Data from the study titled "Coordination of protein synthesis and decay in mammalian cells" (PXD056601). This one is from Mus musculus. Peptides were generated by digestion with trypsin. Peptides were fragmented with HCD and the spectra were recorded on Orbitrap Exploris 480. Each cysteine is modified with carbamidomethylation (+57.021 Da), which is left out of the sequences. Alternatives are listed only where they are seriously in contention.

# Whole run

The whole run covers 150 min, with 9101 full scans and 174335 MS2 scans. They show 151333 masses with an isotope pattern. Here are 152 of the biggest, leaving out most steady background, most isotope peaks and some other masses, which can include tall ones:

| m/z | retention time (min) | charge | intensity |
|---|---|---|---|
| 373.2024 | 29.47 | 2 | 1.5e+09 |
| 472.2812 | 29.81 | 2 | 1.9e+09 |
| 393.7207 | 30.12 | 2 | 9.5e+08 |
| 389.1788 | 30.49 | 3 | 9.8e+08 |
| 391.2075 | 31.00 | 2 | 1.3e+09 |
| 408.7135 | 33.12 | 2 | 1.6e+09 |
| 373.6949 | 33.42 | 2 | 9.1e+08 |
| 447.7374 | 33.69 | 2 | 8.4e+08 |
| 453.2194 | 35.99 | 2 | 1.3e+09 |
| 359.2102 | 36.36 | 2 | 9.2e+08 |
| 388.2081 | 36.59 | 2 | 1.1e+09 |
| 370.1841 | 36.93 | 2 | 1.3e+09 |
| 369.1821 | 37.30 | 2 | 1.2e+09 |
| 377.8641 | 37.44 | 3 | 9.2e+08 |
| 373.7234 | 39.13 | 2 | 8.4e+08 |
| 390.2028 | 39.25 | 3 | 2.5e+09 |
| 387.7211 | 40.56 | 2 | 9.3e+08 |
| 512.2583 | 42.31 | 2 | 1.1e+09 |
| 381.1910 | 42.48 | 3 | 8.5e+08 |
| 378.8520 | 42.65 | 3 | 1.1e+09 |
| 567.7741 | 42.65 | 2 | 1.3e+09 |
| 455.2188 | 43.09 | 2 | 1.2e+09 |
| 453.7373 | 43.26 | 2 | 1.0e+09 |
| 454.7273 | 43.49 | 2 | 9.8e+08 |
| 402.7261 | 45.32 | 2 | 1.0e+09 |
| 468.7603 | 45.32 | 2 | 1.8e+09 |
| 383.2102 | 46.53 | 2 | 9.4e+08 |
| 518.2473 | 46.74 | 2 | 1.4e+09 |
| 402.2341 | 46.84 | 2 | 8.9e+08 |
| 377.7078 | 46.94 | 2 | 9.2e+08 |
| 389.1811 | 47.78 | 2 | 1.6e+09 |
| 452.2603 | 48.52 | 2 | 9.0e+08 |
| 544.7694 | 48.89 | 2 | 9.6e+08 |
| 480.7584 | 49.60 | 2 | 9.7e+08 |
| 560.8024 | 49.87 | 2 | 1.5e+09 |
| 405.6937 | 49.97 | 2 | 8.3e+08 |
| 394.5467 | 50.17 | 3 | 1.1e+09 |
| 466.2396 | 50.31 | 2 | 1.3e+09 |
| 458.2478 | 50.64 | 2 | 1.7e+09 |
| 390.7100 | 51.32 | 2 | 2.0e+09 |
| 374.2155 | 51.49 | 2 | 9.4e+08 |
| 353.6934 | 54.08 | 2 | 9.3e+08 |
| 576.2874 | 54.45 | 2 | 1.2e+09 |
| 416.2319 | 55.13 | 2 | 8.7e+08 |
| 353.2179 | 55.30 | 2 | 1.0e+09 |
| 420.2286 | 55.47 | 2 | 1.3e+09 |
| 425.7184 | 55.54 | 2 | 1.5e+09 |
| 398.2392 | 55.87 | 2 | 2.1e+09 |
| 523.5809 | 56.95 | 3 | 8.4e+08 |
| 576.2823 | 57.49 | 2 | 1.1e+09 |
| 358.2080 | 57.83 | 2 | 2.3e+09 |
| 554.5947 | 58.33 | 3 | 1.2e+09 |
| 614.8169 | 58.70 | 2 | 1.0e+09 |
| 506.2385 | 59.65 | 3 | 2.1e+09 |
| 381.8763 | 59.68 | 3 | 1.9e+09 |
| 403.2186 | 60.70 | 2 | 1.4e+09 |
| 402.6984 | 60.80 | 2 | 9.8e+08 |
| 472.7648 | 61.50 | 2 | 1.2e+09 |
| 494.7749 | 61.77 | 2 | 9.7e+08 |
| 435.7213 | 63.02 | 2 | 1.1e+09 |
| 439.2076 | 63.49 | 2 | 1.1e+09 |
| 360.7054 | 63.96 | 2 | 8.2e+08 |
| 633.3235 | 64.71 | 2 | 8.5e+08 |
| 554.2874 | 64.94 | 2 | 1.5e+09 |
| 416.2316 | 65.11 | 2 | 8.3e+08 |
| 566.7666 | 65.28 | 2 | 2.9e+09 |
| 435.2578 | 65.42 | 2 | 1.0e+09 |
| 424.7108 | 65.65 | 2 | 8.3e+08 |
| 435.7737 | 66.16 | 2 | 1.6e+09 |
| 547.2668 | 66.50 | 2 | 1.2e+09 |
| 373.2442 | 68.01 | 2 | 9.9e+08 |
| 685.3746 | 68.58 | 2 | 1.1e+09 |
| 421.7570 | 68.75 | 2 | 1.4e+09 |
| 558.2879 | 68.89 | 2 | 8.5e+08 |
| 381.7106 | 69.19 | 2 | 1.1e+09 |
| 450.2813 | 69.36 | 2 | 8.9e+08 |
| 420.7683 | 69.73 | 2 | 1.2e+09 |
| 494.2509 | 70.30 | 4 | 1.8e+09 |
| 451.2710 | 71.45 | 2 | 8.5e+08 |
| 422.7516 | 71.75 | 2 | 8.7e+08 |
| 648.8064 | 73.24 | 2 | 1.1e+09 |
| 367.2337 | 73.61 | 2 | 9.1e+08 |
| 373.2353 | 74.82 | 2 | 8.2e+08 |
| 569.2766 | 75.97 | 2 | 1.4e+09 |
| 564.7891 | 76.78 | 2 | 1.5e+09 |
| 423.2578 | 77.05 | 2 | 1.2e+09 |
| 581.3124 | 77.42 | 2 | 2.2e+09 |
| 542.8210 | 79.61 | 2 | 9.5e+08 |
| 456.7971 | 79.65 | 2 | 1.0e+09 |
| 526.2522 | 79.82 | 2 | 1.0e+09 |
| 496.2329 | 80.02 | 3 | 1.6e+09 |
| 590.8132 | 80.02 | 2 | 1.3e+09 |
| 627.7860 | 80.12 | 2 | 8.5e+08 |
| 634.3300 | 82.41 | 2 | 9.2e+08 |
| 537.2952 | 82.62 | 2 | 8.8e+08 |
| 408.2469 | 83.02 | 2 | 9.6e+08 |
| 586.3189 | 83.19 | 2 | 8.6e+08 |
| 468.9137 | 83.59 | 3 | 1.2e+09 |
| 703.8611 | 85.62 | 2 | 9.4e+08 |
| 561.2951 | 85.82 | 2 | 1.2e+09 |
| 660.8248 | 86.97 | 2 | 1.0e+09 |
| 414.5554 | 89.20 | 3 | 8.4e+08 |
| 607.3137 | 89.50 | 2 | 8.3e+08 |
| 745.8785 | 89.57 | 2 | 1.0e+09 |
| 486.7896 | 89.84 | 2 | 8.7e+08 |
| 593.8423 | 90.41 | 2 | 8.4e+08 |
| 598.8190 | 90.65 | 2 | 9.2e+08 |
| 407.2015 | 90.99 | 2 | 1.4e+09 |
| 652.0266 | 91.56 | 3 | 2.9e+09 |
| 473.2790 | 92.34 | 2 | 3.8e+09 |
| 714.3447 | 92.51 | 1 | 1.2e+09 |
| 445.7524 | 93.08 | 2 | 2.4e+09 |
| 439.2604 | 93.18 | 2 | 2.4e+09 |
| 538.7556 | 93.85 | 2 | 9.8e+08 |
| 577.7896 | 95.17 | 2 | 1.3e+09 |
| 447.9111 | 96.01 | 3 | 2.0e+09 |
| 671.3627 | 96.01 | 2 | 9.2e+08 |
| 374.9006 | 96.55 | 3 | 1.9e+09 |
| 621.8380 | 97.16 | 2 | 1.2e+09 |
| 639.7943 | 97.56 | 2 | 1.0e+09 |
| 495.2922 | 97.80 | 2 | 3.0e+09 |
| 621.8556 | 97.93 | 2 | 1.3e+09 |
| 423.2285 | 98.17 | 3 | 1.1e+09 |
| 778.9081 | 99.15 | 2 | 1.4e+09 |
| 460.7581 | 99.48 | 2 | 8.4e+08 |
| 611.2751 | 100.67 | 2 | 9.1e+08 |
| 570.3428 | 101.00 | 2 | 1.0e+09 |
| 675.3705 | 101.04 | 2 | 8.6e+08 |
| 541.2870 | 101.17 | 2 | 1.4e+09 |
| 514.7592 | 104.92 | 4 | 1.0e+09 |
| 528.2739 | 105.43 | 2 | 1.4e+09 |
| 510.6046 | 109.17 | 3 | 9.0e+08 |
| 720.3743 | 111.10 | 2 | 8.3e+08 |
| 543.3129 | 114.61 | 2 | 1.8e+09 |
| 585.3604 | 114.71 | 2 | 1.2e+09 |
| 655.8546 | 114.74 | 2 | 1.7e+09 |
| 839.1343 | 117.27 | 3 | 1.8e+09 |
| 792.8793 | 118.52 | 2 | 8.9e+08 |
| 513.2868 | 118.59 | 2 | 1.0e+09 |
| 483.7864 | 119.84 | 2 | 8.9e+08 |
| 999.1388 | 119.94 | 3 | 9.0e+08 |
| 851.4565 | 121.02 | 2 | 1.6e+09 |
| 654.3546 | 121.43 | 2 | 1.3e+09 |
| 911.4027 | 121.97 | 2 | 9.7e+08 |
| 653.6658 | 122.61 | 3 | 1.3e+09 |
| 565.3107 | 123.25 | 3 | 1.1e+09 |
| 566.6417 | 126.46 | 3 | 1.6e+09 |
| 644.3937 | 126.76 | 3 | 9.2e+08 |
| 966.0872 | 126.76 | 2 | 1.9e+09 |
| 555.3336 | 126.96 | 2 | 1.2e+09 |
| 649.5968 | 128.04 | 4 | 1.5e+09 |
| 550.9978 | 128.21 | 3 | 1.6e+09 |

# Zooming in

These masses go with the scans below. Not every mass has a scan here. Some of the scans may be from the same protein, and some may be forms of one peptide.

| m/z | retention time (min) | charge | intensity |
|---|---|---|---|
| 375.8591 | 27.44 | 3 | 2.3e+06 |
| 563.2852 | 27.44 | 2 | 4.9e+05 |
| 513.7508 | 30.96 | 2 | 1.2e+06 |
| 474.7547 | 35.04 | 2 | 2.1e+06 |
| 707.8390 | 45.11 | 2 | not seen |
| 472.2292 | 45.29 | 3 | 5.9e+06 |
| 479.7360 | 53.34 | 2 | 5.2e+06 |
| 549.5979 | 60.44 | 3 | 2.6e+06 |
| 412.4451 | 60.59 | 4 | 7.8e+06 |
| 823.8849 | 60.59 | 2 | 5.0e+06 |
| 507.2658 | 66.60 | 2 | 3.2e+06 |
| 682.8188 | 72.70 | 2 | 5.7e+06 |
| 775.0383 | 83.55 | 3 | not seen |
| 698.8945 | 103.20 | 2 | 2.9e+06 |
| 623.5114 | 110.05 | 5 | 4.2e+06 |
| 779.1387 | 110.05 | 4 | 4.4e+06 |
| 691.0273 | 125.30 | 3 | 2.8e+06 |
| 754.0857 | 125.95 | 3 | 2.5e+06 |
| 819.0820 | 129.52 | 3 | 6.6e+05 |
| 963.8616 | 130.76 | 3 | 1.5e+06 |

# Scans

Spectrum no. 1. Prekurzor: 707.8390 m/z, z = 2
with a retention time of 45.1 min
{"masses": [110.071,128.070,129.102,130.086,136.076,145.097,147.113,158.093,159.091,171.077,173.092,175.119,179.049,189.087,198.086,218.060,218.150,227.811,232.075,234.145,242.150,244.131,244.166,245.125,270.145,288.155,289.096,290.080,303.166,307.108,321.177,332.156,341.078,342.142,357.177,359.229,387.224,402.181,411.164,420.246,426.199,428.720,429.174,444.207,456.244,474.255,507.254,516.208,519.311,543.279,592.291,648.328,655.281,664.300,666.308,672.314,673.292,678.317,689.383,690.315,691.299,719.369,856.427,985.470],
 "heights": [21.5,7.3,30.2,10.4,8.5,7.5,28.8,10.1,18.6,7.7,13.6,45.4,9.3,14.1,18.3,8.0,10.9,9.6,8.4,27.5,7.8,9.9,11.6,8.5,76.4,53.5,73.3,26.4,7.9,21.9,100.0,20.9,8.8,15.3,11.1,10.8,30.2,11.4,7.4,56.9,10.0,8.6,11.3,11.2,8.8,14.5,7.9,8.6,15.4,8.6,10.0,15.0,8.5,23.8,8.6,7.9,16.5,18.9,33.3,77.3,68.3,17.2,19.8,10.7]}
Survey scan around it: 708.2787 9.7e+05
Peak assignments: 147.113 (y1) | 218.150 (y2) | 420.246 (y4) | 648.328 (y7) | 719.369 (y8) | 856.427 (y9) | 428.720 (y9++) | 985.470 (y10) | 173.092 (b2) | 244.131 (b3) | 129.102 (y1-H2O) | 130.086 (y1-NH3) | 145.097 (a2) | 110.071 (imm. H) | 159.091 (imm. W)
Plausible peptides:
#1 TAAWEHAGGNTTAK (confidence 99%)
Source protein: MICAL-like protein 2 (Micall2, Q3TN34)

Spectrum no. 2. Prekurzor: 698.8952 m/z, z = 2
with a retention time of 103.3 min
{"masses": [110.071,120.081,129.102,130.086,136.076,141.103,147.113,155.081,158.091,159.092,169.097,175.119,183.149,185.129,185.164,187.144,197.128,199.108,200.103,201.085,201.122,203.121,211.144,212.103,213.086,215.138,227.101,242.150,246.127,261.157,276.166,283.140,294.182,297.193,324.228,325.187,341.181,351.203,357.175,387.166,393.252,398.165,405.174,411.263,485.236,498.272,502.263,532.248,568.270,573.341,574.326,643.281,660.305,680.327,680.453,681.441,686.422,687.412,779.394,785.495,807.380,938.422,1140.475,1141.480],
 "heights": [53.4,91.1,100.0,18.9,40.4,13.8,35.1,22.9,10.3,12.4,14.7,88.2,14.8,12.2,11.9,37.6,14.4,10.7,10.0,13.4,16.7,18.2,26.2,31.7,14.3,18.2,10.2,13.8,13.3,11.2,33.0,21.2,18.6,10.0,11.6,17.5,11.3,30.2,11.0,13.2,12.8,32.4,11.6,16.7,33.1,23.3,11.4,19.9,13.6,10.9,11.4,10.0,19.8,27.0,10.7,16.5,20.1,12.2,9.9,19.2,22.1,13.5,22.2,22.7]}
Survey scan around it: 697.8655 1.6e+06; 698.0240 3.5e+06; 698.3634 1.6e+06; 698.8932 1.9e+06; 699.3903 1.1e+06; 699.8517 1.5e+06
Peak assignments: nothing assigned
Plausible peptides: no reliable match

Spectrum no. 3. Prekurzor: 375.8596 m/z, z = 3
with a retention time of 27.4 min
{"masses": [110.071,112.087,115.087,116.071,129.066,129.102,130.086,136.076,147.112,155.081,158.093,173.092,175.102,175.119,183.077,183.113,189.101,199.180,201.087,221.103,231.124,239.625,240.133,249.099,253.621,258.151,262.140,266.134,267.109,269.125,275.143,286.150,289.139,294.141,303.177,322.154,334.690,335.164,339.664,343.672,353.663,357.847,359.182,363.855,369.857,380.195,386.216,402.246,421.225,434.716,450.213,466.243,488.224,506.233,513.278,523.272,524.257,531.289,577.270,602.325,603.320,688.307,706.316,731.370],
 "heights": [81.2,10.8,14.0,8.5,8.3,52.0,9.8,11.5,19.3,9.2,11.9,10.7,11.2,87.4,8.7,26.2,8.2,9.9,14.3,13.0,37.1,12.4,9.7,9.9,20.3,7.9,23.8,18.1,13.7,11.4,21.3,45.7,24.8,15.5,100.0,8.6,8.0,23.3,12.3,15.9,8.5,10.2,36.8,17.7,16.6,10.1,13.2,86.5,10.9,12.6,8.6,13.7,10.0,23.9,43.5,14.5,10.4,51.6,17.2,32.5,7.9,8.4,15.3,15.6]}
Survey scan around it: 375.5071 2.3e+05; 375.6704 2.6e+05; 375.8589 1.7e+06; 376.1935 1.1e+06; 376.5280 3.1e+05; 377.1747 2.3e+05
Peak assignments: 175.119 (y1) | 303.177 (y2) | 402.246 (y3) | 531.289 (y4) | 602.325 (y5) | 731.370 (y6) | 434.716 (y7++) | 158.093 (y1-NH3) | 286.150 (y2-NH3) | 513.278 (y4-H2O) | 240.133 (b2-H2O) | 189.101 (b3-H2O++) | 506.233 (b4-H2O) | 253.621 (b4-H2O++) | 577.270 (b5-H2O) | 289.139 (b5-H2O++) | 706.316 (b6-H2O) | 353.663 (b6-H2O++) | 369.857 (p-H2O+++) | 173.092 (internal EA-CO) | 183.077 (internal EA-H2O) | 201.087 (internal EA) | 249.099 (internal HE-H2O) | 267.109 (internal HE) | 466.243 (internal KHEA) | 110.071 (imm. H) | 112.087 (imm. R-NH3)
Plausible peptides:
#1 EKHEAEVQR (confidence 99%)
Source protein: Nestin (Nes, Q6P5H2)

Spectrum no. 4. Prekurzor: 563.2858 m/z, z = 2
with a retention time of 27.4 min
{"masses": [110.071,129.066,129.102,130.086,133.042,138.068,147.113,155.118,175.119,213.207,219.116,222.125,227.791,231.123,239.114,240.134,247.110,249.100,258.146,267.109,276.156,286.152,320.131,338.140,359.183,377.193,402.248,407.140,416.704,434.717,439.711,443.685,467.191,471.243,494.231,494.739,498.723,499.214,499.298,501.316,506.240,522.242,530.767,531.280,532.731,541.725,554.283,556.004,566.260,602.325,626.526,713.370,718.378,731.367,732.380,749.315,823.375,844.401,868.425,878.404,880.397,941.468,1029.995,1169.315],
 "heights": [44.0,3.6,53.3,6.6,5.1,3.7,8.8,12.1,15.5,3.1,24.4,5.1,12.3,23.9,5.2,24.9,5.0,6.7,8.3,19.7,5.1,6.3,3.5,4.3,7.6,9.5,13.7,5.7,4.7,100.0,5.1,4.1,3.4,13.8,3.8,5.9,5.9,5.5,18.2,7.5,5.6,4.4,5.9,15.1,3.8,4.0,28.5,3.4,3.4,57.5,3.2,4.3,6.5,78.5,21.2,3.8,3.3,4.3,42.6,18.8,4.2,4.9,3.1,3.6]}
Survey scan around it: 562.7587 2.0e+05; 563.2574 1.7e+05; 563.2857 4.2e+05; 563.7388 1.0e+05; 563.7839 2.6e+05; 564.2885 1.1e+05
The same neutral mass as scan 3, at another charge and at about the same time. Recurring here: that scan's y1, y3, y5, y6 and y7++.
Peak assignments: 175.119 (y1) | 402.248 (y3) | 602.325 (y5) | 731.367 (y6) | 868.425 (y7) | 434.717 (y7++) | 258.146 (b2) | 286.152 (y2-NH3) | 240.134 (b2-H2O) | 377.193 (b3-H2O) | 506.240 (b4-H2O) | 554.283 (p-H2O++) | 239.114 (internal HE-CO) | 249.100 (internal HE-H2O) | 267.109 (internal HE) | 467.191 (internal HEAE) | 110.071 (imm. H)
Plausible peptides:
#1 EKHEAEVQR (confidence 99%)
Source protein: Nestin (Nes, Q6P5H2)

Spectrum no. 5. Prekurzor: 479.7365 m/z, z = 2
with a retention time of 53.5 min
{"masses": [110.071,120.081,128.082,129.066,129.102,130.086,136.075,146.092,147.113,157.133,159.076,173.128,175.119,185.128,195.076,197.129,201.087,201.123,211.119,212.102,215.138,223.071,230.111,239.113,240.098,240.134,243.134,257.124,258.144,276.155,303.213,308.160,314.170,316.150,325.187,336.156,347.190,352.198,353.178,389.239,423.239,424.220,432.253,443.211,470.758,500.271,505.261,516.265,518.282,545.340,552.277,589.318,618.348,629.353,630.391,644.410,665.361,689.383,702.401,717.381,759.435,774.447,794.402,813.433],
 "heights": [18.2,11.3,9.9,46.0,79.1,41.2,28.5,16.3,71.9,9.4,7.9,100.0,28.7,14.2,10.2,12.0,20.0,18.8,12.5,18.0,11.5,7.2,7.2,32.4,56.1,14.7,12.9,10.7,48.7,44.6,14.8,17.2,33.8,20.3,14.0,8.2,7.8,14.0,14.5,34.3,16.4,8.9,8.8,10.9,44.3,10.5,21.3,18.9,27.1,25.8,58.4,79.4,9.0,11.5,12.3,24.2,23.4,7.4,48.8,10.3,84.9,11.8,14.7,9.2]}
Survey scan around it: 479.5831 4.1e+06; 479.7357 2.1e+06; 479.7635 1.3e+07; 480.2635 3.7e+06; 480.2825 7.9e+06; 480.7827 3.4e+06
Peak assignments: 147.113 (y1) | 276.155 (y2) | 352.198 (b3) | 423.239 (b4) | 552.277 (b5) | 129.102 (y1-H2O) | 130.086 (y1-NH3) | 258.144 (y2-H2O) | 110.071 (imm. H)
Plausible peptides:
#1 HITAEMEK (confidence 98%)
Source protein: Protein sidekick-2 (Sdk2, Q6V4S5)
Likely co-fragmented peptide: SIDVIEKR (2+), giving 175.119 (y1) | 201.123 (b2) | 303.213 (y2) | 316.150 (b3) | 432.253 (y3) | 545.340 (y4) | 644.410 (y5) | 759.435 (y6)

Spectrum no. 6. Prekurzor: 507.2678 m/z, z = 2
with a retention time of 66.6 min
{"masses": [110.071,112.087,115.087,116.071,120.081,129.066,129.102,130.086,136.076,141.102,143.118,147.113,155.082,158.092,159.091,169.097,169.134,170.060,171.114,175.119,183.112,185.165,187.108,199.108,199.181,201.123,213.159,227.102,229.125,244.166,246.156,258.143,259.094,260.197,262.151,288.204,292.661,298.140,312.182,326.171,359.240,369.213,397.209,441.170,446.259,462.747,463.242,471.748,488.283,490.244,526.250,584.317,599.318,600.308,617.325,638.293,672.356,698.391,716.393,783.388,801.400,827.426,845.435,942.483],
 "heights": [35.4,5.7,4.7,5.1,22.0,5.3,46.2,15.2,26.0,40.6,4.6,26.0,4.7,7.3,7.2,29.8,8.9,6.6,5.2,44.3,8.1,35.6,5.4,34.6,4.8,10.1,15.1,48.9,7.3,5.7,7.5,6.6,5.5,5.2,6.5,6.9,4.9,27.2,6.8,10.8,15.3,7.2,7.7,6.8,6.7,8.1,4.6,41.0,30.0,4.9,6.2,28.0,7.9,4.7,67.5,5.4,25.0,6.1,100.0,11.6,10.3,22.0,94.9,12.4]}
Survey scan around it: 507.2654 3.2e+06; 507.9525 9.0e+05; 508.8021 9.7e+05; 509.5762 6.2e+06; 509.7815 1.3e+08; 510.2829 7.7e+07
Peak assignments: 175.119 (y1) | 246.156 (y2) | 359.240 (y3) | 488.283 (y4) | 617.325 (y5) | 716.393 (y6) | 845.435 (y7) | 942.483 (y8) | 471.748 (y8++) | 169.097 (b2) | 298.140 (b3) | 397.209 (b4) | 526.250 (b5) | 158.092 (y1-NH3) | 599.318 (y5-H2O) | 827.426 (y7-H2O) | 462.747 (y8-H2O++) | 141.102 (a2) | 369.213 (a4) | 199.108 (internal PE-CO) | 227.102 (internal PE) | 259.094 (internal EE) | 326.171 (internal PEV) | 112.087 (imm. R-NH3)
Plausible peptides:
#1 APEVEELAR (confidence 99%)
Source protein: Nestin (Nes, Q6P5H2)

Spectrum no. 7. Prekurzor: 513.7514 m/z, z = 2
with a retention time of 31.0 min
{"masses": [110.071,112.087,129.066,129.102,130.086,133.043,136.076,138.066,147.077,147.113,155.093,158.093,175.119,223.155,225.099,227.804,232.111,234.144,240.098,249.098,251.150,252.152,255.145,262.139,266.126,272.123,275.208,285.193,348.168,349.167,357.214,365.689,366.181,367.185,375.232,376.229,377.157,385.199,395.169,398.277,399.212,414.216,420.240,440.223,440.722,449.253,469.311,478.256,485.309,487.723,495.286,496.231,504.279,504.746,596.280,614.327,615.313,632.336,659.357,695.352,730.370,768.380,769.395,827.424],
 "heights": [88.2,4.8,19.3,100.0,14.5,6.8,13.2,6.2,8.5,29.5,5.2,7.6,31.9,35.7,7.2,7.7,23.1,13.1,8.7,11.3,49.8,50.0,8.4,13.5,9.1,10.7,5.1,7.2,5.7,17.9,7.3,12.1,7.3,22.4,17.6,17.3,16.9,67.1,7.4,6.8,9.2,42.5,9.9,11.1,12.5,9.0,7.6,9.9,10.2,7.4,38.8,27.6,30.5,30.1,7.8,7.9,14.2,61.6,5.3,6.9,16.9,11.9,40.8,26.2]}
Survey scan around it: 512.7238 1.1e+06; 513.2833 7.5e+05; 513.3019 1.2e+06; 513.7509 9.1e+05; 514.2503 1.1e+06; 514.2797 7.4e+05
Peak assignments: 175.119 (y1) | 375.232 (y3) | 504.279 (y4) | 632.336 (y5) | 769.395 (y6) | 385.199 (y6++) | 395.169 (b3) | 158.093 (y1-NH3) | 614.327 (y5-H2O) | 615.313 (y5-NH3) | 440.223 (y7-H2O++) | 440.722 (y7-NH3++) | 240.098 (b2-H2O) | 377.157 (b3-H2O) | 504.746 (p-H2O++) | 110.071 (imm. H) | 112.087 (imm. R-NH3)
Plausible peptides:
#1 EQHQESLR (confidence 99%)
Source protein: Nestin (Nes, Q6P5H2)

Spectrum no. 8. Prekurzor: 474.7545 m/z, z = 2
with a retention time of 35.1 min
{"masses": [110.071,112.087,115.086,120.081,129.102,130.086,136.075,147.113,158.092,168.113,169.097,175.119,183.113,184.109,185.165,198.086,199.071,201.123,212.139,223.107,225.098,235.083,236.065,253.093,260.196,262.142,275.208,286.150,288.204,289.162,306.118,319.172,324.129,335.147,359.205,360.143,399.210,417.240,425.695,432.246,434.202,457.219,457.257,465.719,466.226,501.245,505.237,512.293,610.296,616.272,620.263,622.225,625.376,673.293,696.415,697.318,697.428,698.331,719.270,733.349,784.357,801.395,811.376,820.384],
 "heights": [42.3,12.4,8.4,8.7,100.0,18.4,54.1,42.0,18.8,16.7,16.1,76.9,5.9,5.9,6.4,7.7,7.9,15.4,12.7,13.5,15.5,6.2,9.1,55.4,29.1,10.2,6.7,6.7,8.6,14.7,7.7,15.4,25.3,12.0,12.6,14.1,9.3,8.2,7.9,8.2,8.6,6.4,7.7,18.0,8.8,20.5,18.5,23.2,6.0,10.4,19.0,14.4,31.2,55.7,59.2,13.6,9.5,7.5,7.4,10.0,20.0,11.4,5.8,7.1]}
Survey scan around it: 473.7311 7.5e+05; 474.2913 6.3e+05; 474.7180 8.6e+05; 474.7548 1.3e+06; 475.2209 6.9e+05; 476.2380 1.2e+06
Peak assignments: 175.119 (y1) | 399.210 (y3) | 512.293 (y4) | 625.376 (y5) | 696.415 (y6) | 417.240 (y7++) | 253.093 (b2) | 324.129 (b3) | 158.092 (y1-NH3) | 235.083 (b2-H2O) | 306.118 (b3-H2O) | 225.098 (a2) | 110.071 (imm. H) | 112.087 (imm. R-NH3)
Plausible peptides:
#1 DHAILHSR (confidence 99%)
Source protein: ADP-dependent glucokinase (Adpgk, Q8VDL4)

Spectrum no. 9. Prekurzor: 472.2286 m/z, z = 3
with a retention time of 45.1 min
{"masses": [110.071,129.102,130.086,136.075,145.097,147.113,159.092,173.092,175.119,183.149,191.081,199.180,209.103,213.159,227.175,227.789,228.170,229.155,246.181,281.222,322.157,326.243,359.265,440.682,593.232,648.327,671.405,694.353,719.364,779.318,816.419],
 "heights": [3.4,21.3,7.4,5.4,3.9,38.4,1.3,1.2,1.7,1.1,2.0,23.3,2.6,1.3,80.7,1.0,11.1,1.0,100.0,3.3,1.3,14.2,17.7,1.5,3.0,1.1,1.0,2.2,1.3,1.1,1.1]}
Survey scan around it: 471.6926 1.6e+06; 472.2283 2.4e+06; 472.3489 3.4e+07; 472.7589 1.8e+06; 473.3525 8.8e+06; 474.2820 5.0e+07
The same neutral mass as scan 1, at another charge and at about the same time. The peaks in common include scan 1's b2, y1, y7 and y8.
Peak assignments: 147.113 (y1) | 648.327 (y7) | 719.364 (y8) | 173.092 (b2) | 129.102 (y1-H2O) | 130.086 (y1-NH3) | 145.097 (a2) | 110.071 (imm. H) | 159.092 (imm. W)
Plausible peptides:
#1 TAAWEHAGGNTTAK (confidence 90%)
Source protein: MICAL-like protein 2 (Micall2, Q3TN34)

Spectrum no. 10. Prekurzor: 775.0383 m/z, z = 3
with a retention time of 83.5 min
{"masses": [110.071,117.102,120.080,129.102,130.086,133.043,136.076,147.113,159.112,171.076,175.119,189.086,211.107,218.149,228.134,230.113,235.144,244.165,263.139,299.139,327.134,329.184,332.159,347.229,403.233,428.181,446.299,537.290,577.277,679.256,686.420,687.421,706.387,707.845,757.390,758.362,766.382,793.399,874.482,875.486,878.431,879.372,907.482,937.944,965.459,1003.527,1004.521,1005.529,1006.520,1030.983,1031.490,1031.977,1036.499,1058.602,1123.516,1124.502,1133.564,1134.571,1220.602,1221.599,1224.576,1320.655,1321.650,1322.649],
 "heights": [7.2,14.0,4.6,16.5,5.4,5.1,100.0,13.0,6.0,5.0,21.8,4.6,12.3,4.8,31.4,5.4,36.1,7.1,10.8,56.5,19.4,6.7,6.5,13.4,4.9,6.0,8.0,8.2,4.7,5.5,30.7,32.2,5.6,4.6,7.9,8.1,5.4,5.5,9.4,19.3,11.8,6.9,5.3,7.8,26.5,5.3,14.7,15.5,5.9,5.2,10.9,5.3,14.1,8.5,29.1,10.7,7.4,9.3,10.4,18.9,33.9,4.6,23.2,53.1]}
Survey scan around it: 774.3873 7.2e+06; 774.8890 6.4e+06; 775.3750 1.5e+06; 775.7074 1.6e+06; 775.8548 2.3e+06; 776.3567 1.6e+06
Peak assignments: 147.113 (y1) | 218.149 (y2) | 403.233 (y4) | 793.399 (y14++) | 937.944 (y16++) | 1030.983 (y18++) | 263.139 (b2) | 1133.564 (b10) | 129.102 (y1-H2O) | 130.086 (y1-NH3) | 707.845 (y12-NH3++) | 332.159 (b3-H2O) | 235.144 (a2) | 133.043 (imm. C(cam)) | 136.076 (imm. Y) | 1031.490 (y18++ iso1) | 1134.571 (b10 iso1)
Plausible peptides:
#1 YVSVCEGPLKEQEWNTANAK (confidence 90%)
Source protein: RAB7A-interacting MON1-CCZ1 complex subunit 1 (Rimoc1, Q8BR90)
Likely co-fragmented peptide: YYTSASGDEMVSLK (2+), giving 327.134 (b2) | 347.229 (y3) | 428.181 (b3) | 446.299 (y4) | 878.431 (y8) | 965.459 (y9) | 1036.499 (y10) | 1224.576 (y12)

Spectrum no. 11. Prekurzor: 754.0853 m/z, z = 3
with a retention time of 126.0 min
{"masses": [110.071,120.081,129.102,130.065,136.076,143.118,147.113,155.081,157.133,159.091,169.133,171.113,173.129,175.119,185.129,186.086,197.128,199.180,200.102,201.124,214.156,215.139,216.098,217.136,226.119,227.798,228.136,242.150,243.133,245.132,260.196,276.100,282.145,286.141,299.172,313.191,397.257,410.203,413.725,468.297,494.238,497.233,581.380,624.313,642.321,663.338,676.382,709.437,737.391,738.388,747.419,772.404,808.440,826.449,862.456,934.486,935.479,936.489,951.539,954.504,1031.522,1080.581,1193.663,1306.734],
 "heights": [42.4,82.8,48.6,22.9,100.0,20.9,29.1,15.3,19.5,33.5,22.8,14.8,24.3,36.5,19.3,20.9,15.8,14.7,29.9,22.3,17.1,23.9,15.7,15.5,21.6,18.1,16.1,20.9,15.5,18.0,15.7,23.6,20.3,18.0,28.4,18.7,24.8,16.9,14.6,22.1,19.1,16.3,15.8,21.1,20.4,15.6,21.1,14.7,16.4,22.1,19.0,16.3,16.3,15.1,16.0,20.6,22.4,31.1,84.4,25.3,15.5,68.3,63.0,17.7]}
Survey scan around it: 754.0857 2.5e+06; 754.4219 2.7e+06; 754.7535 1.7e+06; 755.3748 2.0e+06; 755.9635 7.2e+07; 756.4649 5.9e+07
Peak assignments: 147.113 (y1) | 260.196 (y2) | 397.257 (y3) | 468.297 (y4) | 581.380 (y5) | 709.437 (y6) | 951.539 (y9) | 1080.581 (y10) | 1193.663 (y11) | 1306.734 (y12) | 186.086 (b2) | 299.172 (b3) | 642.321 (b6) | 826.449 (b8) | 954.504 (b9) | 129.102 (y1-H2O) | 282.145 (b3-NH3) | 410.203 (b4-NH3) | 497.233 (b5-NH3) | 624.313 (b6-H2O) | 737.391 (b7-H2O) | 738.388 (b7-NH3) | 808.440 (b8-H2O) | 936.489 (b9-H2O) | 143.118 (internal GL-CO) | 157.133 (internal IA-CO) | 171.113 (internal GL) | 185.129 (internal IA) | 200.102 (internal AQ) | 214.156 (internal LQ-CO) | 215.139 (internal LE-CO) | 216.098 (internal QS) | 242.150 (internal LQ) | 243.133 (internal LE) | 110.071 (imm. H)
Plausible peptides:
#1 QGLQSQIAQILEGGQQLAHLK (confidence 99%)
Source protein: Nestin (Nes, Q6P5H2)

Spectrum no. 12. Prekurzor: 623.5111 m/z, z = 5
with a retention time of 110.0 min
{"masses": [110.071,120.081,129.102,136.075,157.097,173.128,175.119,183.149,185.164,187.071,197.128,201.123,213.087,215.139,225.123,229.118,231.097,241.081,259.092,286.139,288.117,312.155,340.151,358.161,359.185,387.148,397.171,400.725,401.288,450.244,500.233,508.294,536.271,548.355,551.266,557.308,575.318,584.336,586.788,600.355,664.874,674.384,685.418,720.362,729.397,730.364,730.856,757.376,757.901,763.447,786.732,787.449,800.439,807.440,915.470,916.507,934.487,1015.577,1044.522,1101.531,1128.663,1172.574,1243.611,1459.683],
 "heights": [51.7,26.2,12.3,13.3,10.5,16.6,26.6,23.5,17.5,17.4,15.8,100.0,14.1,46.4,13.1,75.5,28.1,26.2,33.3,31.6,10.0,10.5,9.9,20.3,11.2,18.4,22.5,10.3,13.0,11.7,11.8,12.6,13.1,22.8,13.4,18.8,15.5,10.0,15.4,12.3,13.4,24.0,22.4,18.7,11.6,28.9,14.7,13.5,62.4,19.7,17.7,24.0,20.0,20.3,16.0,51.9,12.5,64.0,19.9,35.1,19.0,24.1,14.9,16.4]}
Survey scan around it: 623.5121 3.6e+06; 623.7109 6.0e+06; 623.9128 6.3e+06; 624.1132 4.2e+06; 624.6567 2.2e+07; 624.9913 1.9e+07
Peak assignments: 175.119 (y1) | 401.288 (y3) | 548.355 (y4) | 685.418 (y5) | 800.439 (y6) | 400.725 (y6++) | 915.470 (y7) | 1044.522 (y8) | 1101.531 (y9) | 551.266 (y9++) | 1172.574 (y10) | 586.788 (y10++) | 1243.611 (y11) | 1459.683 (y13) | 720.362 (y19+++) | 786.732 (y21+++) | 229.118 (b2) | 358.161 (b3) | 340.151 (b3-H2O) | 201.123 (a2) | 187.071 (internal GE) | 231.097 (internal EE-CO) | 241.081 (internal EE-H2O) | 259.092 (internal EE) | 286.139 (internal LGD) | 288.117 (internal SEA) | 450.244 (internal QAHI) | 110.071 (imm. H) | 120.081 (imm. F)
Plausible peptides:
#1 VEELGDLAQAHIQHLSEAAGEDDHFLIR (confidence 99%)
Source protein: RAB7A-interacting MON1-CCZ1 complex subunit 1 (Rimoc1, Q8BR90)

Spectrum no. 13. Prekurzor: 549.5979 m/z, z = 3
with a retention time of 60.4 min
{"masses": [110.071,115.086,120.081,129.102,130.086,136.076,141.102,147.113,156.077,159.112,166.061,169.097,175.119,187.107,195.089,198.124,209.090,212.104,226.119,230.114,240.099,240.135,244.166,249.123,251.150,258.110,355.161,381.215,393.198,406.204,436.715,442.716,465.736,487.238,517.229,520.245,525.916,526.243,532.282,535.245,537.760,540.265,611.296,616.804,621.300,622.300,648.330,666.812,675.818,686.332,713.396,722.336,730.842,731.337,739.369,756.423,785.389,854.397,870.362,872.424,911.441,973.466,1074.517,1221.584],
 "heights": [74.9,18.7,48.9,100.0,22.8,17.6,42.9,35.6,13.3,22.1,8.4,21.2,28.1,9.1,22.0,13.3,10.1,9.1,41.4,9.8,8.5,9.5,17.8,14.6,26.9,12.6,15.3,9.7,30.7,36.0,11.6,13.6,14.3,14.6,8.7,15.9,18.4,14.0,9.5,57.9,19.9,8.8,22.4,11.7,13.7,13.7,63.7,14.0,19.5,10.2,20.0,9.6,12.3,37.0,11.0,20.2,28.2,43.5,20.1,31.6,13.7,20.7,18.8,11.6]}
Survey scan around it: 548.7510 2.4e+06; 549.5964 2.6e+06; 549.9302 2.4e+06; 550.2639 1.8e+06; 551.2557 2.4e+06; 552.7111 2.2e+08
Peak assignments: 175.119 (y1) | 406.204 (y4) | 535.245 (y5) | 648.330 (y6) | 785.389 (y7) | 393.198 (y7++) | 872.424 (y8) | 436.715 (y8++) | 973.466 (y9) | 487.238 (y9++) | 1074.517 (y10) | 537.760 (y10++) | 1221.584 (y11) | 611.296 (y11++) | 675.818 (y12++) | 525.916 (y14+++) | 169.097 (b2) | 666.812 (y12-H2O++) | 730.842 (y13-H2O++) | 731.337 (y13-NH3++) | 141.102 (a2) | 198.124 (internal PQ-CO) | 226.119 (internal PQ) | 230.114 (internal QE-CO) | 240.099 (internal QE-H2O) | 249.123 (internal FT) | 251.150 (internal HL) | 258.110 (internal QE) | 355.161 (internal PQE) | 110.071 (imm. H) | 120.081 (imm. F)
Plausible peptides:
#1 APQEFTTSHLESGSR (confidence 99%)
Source protein: ADP-dependent glucokinase (Adpgk, Q8VDL4)

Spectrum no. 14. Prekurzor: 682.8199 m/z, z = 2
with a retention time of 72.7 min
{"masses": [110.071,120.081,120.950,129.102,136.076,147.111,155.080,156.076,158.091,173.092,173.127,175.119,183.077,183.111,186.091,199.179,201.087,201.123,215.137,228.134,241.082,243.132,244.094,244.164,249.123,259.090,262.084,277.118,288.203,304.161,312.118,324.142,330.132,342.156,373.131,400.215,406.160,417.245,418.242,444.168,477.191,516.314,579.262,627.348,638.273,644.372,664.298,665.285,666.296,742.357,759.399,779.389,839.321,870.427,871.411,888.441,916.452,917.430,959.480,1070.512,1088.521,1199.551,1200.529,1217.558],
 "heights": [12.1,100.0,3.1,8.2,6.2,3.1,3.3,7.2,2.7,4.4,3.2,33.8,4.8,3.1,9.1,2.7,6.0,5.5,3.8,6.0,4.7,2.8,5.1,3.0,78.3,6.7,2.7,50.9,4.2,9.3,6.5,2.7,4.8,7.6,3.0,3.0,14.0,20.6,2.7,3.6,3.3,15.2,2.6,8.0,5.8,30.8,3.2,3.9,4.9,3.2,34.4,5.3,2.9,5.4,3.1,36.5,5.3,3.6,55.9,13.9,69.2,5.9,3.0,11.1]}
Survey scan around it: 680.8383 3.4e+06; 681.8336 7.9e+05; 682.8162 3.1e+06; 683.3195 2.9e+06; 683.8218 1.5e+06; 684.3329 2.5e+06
Peak assignments: 175.119 (y1) | 304.161 (y2) | 417.245 (y3) | 516.314 (y4) | 644.372 (y5) | 759.399 (y6) | 888.441 (y7) | 959.480 (y8) | 1088.521 (y9) | 1217.558 (y10) | 277.118 (b2) | 406.160 (b3) | 158.091 (y1-NH3) | 400.215 (y3-NH3) | 627.348 (y5-NH3) | 870.427 (y7-H2O) | 871.411 (y7-NH3) | 1070.512 (y9-H2O) | 1199.551 (y10-H2O) | 1200.529 (y10-NH3) | 249.123 (a2) | 173.092 (internal EA-CO) | 183.077 (internal EA-H2O) | 201.087 (internal EA) | 215.137 (internal LE-CO) | 228.134 (internal QV) | 241.082 (internal EE-H2O) | 243.132 (internal LE) | 244.094 (internal DQ) | 259.090 (internal EE) | 120.081 (imm. F)
Plausible peptides:
#1 FEEAEDQVLER (confidence 99%)
Source protein: Nestin (Nes, Q6P5H2)

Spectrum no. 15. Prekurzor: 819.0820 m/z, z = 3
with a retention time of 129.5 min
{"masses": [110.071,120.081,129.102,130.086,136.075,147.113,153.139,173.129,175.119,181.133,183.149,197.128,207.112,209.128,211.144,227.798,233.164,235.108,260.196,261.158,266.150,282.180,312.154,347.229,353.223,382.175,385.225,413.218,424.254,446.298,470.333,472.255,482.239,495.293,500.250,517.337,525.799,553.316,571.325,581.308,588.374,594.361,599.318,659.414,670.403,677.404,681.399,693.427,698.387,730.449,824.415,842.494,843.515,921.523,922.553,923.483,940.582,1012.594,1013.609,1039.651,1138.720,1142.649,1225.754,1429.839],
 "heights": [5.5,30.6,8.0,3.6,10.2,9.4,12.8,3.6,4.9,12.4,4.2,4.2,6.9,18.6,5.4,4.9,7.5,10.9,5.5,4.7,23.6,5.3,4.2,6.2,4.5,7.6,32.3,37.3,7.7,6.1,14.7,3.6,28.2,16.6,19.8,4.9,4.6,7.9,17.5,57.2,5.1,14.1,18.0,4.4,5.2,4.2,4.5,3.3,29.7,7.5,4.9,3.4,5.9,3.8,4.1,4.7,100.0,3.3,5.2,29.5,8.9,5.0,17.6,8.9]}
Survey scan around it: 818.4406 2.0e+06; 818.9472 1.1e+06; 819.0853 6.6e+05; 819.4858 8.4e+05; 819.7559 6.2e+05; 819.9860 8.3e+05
Peak assignments: 147.113 (y1) | 261.158 (y2) | 824.415 (y7) | 923.483 (y8) | 129.102 (y1-H2O) | 130.086 (y1-NH3) | 500.250 (b4-H2O) | 120.081 (imm. F) | 136.075 (imm. Y)
Plausible peptides:
#1 ELQFNYIPVDAEIVSIDTFNK (confidence 60%)
Source protein: KICSTOR complex protein kaptin (Kptn, Q8VCX6), if the peptide is right

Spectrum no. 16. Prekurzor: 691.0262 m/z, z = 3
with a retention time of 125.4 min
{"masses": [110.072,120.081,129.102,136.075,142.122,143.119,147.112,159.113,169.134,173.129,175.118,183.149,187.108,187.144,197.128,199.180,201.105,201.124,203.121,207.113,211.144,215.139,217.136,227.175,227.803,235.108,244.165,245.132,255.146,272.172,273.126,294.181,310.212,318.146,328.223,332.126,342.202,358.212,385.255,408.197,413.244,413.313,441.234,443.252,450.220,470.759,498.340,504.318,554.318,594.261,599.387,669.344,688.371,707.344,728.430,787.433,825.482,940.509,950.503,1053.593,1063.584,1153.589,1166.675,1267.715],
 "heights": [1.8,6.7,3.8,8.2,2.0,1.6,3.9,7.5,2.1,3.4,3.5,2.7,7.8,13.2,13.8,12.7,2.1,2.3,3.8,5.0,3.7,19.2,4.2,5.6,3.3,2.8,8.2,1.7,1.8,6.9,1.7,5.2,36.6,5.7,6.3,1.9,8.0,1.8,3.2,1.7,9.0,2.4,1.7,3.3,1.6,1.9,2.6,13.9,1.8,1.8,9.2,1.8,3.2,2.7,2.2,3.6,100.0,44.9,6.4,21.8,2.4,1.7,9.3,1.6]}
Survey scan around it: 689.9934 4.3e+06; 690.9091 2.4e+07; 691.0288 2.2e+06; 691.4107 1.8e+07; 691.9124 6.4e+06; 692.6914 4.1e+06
Peak assignments: 175.118 (y1) | 1153.589 (y11) | 235.108 (b2) | 787.433 (b8) | 669.344 (y13-H2O++) | 207.113 (a2) | 110.072 (imm. H) | 120.081 (imm. F)
Plausible peptides:
#1 SFASPLLAMAHVDLTGDGLR (confidence 55%)
#2 DLEEENVVLRSEVTSVPR (confidence 10%)
More than one sequence is compatible with the scan.
Source protein: KICSTOR complex protein kaptin (Kptn, Q8VCX6), if the peptide is right
Likely co-fragmented peptide: SVMLYVAEMIPK (2+), giving 147.112 (y1) | 187.108 (b2) | 244.165 (y2) | 318.146 (b3) | 688.371 (y6) | 950.503 (y8) | 1063.584 (y9)

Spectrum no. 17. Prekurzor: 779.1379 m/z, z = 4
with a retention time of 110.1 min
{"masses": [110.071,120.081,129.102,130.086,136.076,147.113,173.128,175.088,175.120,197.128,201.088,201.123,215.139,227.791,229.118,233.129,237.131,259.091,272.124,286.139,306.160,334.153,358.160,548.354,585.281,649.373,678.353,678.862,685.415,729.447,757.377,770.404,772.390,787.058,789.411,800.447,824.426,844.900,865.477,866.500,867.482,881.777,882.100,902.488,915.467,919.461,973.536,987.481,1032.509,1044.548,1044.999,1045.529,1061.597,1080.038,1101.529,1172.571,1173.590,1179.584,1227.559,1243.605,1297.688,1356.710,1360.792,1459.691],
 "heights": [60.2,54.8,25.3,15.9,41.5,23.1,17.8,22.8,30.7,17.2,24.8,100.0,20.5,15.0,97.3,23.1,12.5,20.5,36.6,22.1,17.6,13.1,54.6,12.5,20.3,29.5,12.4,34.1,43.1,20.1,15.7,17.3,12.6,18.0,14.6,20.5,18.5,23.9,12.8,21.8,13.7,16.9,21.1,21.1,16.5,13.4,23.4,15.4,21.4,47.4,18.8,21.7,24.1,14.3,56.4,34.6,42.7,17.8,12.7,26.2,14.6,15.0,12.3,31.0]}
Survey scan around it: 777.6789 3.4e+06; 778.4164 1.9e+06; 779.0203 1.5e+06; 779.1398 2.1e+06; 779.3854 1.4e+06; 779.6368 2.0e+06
Same neutral mass as scan 12, at another charge and at about the same time. The peaks in common include scan 12's y4, y5, y6, y7, y9, y10, y11 and y13.
Peak assignments: 175.120 (y1) | 548.354 (y4) | 685.415 (y5) | 800.447 (y6) | 915.467 (y7) | 1101.529 (y9) | 1172.571 (y10) | 1243.605 (y11) | 1459.691 (y13) | 919.461 (y16++) | 1080.038 (y19++) | 1179.584 (y21++) | 824.426 (y22+++) | 881.777 (y24+++) | 229.118 (b2) | 358.160 (b3) | 201.123 (a2) | 201.088 (internal EA) | 259.091 (internal EE) | 272.124 (internal EAA) | 286.139 (internal LGD) | 110.071 (imm. H) | 120.081 (imm. F)
Plausible peptides:
#1 VEELGDLAQAHIQHLSEAAGEDDHFLIR (confidence 99%)
Source protein: RAB7A-interacting MON1-CCZ1 complex subunit 1 (Rimoc1, Q8BR90)

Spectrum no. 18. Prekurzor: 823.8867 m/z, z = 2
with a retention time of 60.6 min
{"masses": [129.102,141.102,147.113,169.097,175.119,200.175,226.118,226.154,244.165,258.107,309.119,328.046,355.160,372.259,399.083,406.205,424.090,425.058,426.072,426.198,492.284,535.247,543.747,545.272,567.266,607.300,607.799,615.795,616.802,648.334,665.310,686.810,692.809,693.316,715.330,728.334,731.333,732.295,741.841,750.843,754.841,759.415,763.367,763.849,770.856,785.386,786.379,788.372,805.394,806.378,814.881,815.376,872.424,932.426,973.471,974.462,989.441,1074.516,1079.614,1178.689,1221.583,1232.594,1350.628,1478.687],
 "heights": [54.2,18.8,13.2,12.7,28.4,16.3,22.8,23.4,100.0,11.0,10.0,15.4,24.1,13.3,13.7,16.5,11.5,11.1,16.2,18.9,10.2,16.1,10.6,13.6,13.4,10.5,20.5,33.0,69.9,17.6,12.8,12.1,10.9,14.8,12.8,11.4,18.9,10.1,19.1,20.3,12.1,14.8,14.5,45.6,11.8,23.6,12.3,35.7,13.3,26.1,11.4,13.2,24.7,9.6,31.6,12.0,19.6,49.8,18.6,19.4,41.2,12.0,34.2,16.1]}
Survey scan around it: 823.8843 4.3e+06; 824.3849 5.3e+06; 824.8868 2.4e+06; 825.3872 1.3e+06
Same neutral mass as scan 13, in a different charge state and at about the same time. Recurring here: that scan's y4, y5, y6, y7, y8, y9, y10 and y11.
Peak assignments: 175.119 (y1) | 406.205 (y4) | 535.247 (y5) | 648.334 (y6) | 785.386 (y7) | 872.424 (y8) | 973.471 (y9) | 1074.516 (y10) | 1221.583 (y11) | 1350.628 (y12) | 1478.687 (y13) | 788.372 (y14++) | 169.097 (b2) | 426.198 (b4) | 693.316 (b13++) | 731.333 (y13-NH3++) | 141.102 (a2) | 814.881 (p-H2O++) | 815.376 (p-NH3++) | 355.160 (internal PQE)
Plausible peptides:
#1 APQEFTTSHLESGSR (confidence 90%)
Source protein: ADP-dependent glucokinase (Adpgk, Q8VDL4)

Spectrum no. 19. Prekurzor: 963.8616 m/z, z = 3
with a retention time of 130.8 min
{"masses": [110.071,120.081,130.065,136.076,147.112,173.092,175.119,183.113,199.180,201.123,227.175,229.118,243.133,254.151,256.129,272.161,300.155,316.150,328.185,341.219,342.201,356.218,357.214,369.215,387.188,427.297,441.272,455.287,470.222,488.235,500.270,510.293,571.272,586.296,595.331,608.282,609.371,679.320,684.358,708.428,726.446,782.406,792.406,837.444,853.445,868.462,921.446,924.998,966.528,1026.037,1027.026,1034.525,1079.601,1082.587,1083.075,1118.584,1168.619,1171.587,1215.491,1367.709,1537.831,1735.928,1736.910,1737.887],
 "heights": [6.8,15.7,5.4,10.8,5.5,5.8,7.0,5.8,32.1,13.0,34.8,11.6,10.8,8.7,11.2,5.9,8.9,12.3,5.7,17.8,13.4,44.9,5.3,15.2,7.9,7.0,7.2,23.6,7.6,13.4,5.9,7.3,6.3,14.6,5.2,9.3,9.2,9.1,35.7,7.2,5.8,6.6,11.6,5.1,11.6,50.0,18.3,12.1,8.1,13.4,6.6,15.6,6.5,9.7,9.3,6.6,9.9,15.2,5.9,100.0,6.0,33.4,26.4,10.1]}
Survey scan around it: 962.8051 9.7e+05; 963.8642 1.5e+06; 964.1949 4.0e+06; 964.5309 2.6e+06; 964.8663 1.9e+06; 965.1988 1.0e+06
Peak assignments: 175.119 (y1) | 608.282 (y5) | 679.320 (y6) | 792.406 (y7) | 921.446 (y8) | 1034.525 (y9) | 1171.587 (y10) | 586.296 (y10++) | 1367.709 (y12) | 684.358 (y12++) | 1537.831 (y14) | 1735.928 (y16) | 868.462 (y16++) | 924.998 (y17++) | 1026.037 (y19++) | 1082.587 (y20++) | 1168.619 (y22++) | 227.175 (b2) | 356.218 (b3) | 455.287 (b4) | 726.446 (b7) | 708.428 (b7-H2O) | 199.180 (a2) | 173.092 (internal TA) | 183.113 (internal VT-H2O) | 201.123 (internal VT) | 229.118 (internal EV) | 243.133 (internal LE) | 254.151 (internal VTA-H2O) | 256.129 (internal PTG) | 272.161 (internal VTA) | 316.150 (internal ISD) | 328.185 (internal EVV) | 342.201 (internal LEV) | 369.215 (internal IPTG) | 387.188 (internal AISD) | 441.272 (internal LEVV) | 110.071 (imm. H)
Plausible peptides:
#1 LLEVVTAISDIPTGIPVHLELASMTNR (confidence 99%)
Source protein: ADP-dependent glucokinase (Adpgk, Q8VDL4)

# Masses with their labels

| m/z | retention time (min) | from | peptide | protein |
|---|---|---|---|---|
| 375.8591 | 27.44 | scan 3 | EKHEAEVQR | Nes |
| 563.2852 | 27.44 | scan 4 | EKHEAEVQR | Nes |
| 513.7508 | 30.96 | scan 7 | EQHQESLR | Nes |
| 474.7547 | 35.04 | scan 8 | DHAILHSR | Adpgk |
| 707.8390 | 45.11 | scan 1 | TAAWEHAGGNTTAK | Micall2 |
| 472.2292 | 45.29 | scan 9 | TAAWEHAGGNTTAK | Micall2 |
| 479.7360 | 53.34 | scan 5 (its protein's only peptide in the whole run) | HITAEMEK | Sdk2 (rests on one peptide) |
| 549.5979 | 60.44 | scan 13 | APQEFTTSHLESGSR | Adpgk |
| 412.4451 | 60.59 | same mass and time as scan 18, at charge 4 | APQEFTTSHLESGSR | Adpgk |
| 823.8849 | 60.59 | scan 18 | APQEFTTSHLESGSR | Adpgk |
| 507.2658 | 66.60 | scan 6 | APEVEELAR | Nes |
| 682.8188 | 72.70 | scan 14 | FEEAEDQVLER | Nes |
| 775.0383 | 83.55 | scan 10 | YVSVCEGPLKEQEWNTANAK | Rimoc1 |
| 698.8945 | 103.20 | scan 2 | unknown | - |
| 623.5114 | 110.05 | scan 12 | VEELGDLAQAHIQHLSEAAGEDDHFLIR | Rimoc1 |
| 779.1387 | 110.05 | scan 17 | VEELGDLAQAHIQHLSEAAGEDDHFLIR | Rimoc1 |
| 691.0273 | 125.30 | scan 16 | SFASPLLAMAHVDLTGDGLR (uncertain) | Kptn, if the peptide is right |
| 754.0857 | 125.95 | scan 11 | QGLQSQIAQILEGGQQLAHLK | Nes |
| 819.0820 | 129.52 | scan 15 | ELQFNYIPVDAEIVSIDTFNK (uncertain) | Kptn, if the peptide is right |
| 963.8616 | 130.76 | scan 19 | LLEVVTAISDIPTGIPVHLELASMTNR | Adpgk |

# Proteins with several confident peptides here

- Scans 3, 4, 6, 7, 11 and 14: 5 peptides of Nestin (Nes, Q6P5H2). These scans cover residues 73-81, 173-181, 273-293, 709-719 and 1208-1215 of its 1864 residues.
- Scans 8, 13, 18 and 19: 3 peptides of ADP-dependent glucokinase (Adpgk, Q8VDL4). These scans cover residues 105-112, 278-304 and 429-443 of its 496 residues.
- Scans 10, 12 and 17: 2 peptides of RAB7A-interacting MON1-CCZ1 complex subunit 1 (Rimoc1, Q8BR90). These scans cover residues 12-39 and 264-283 of its 294 residues.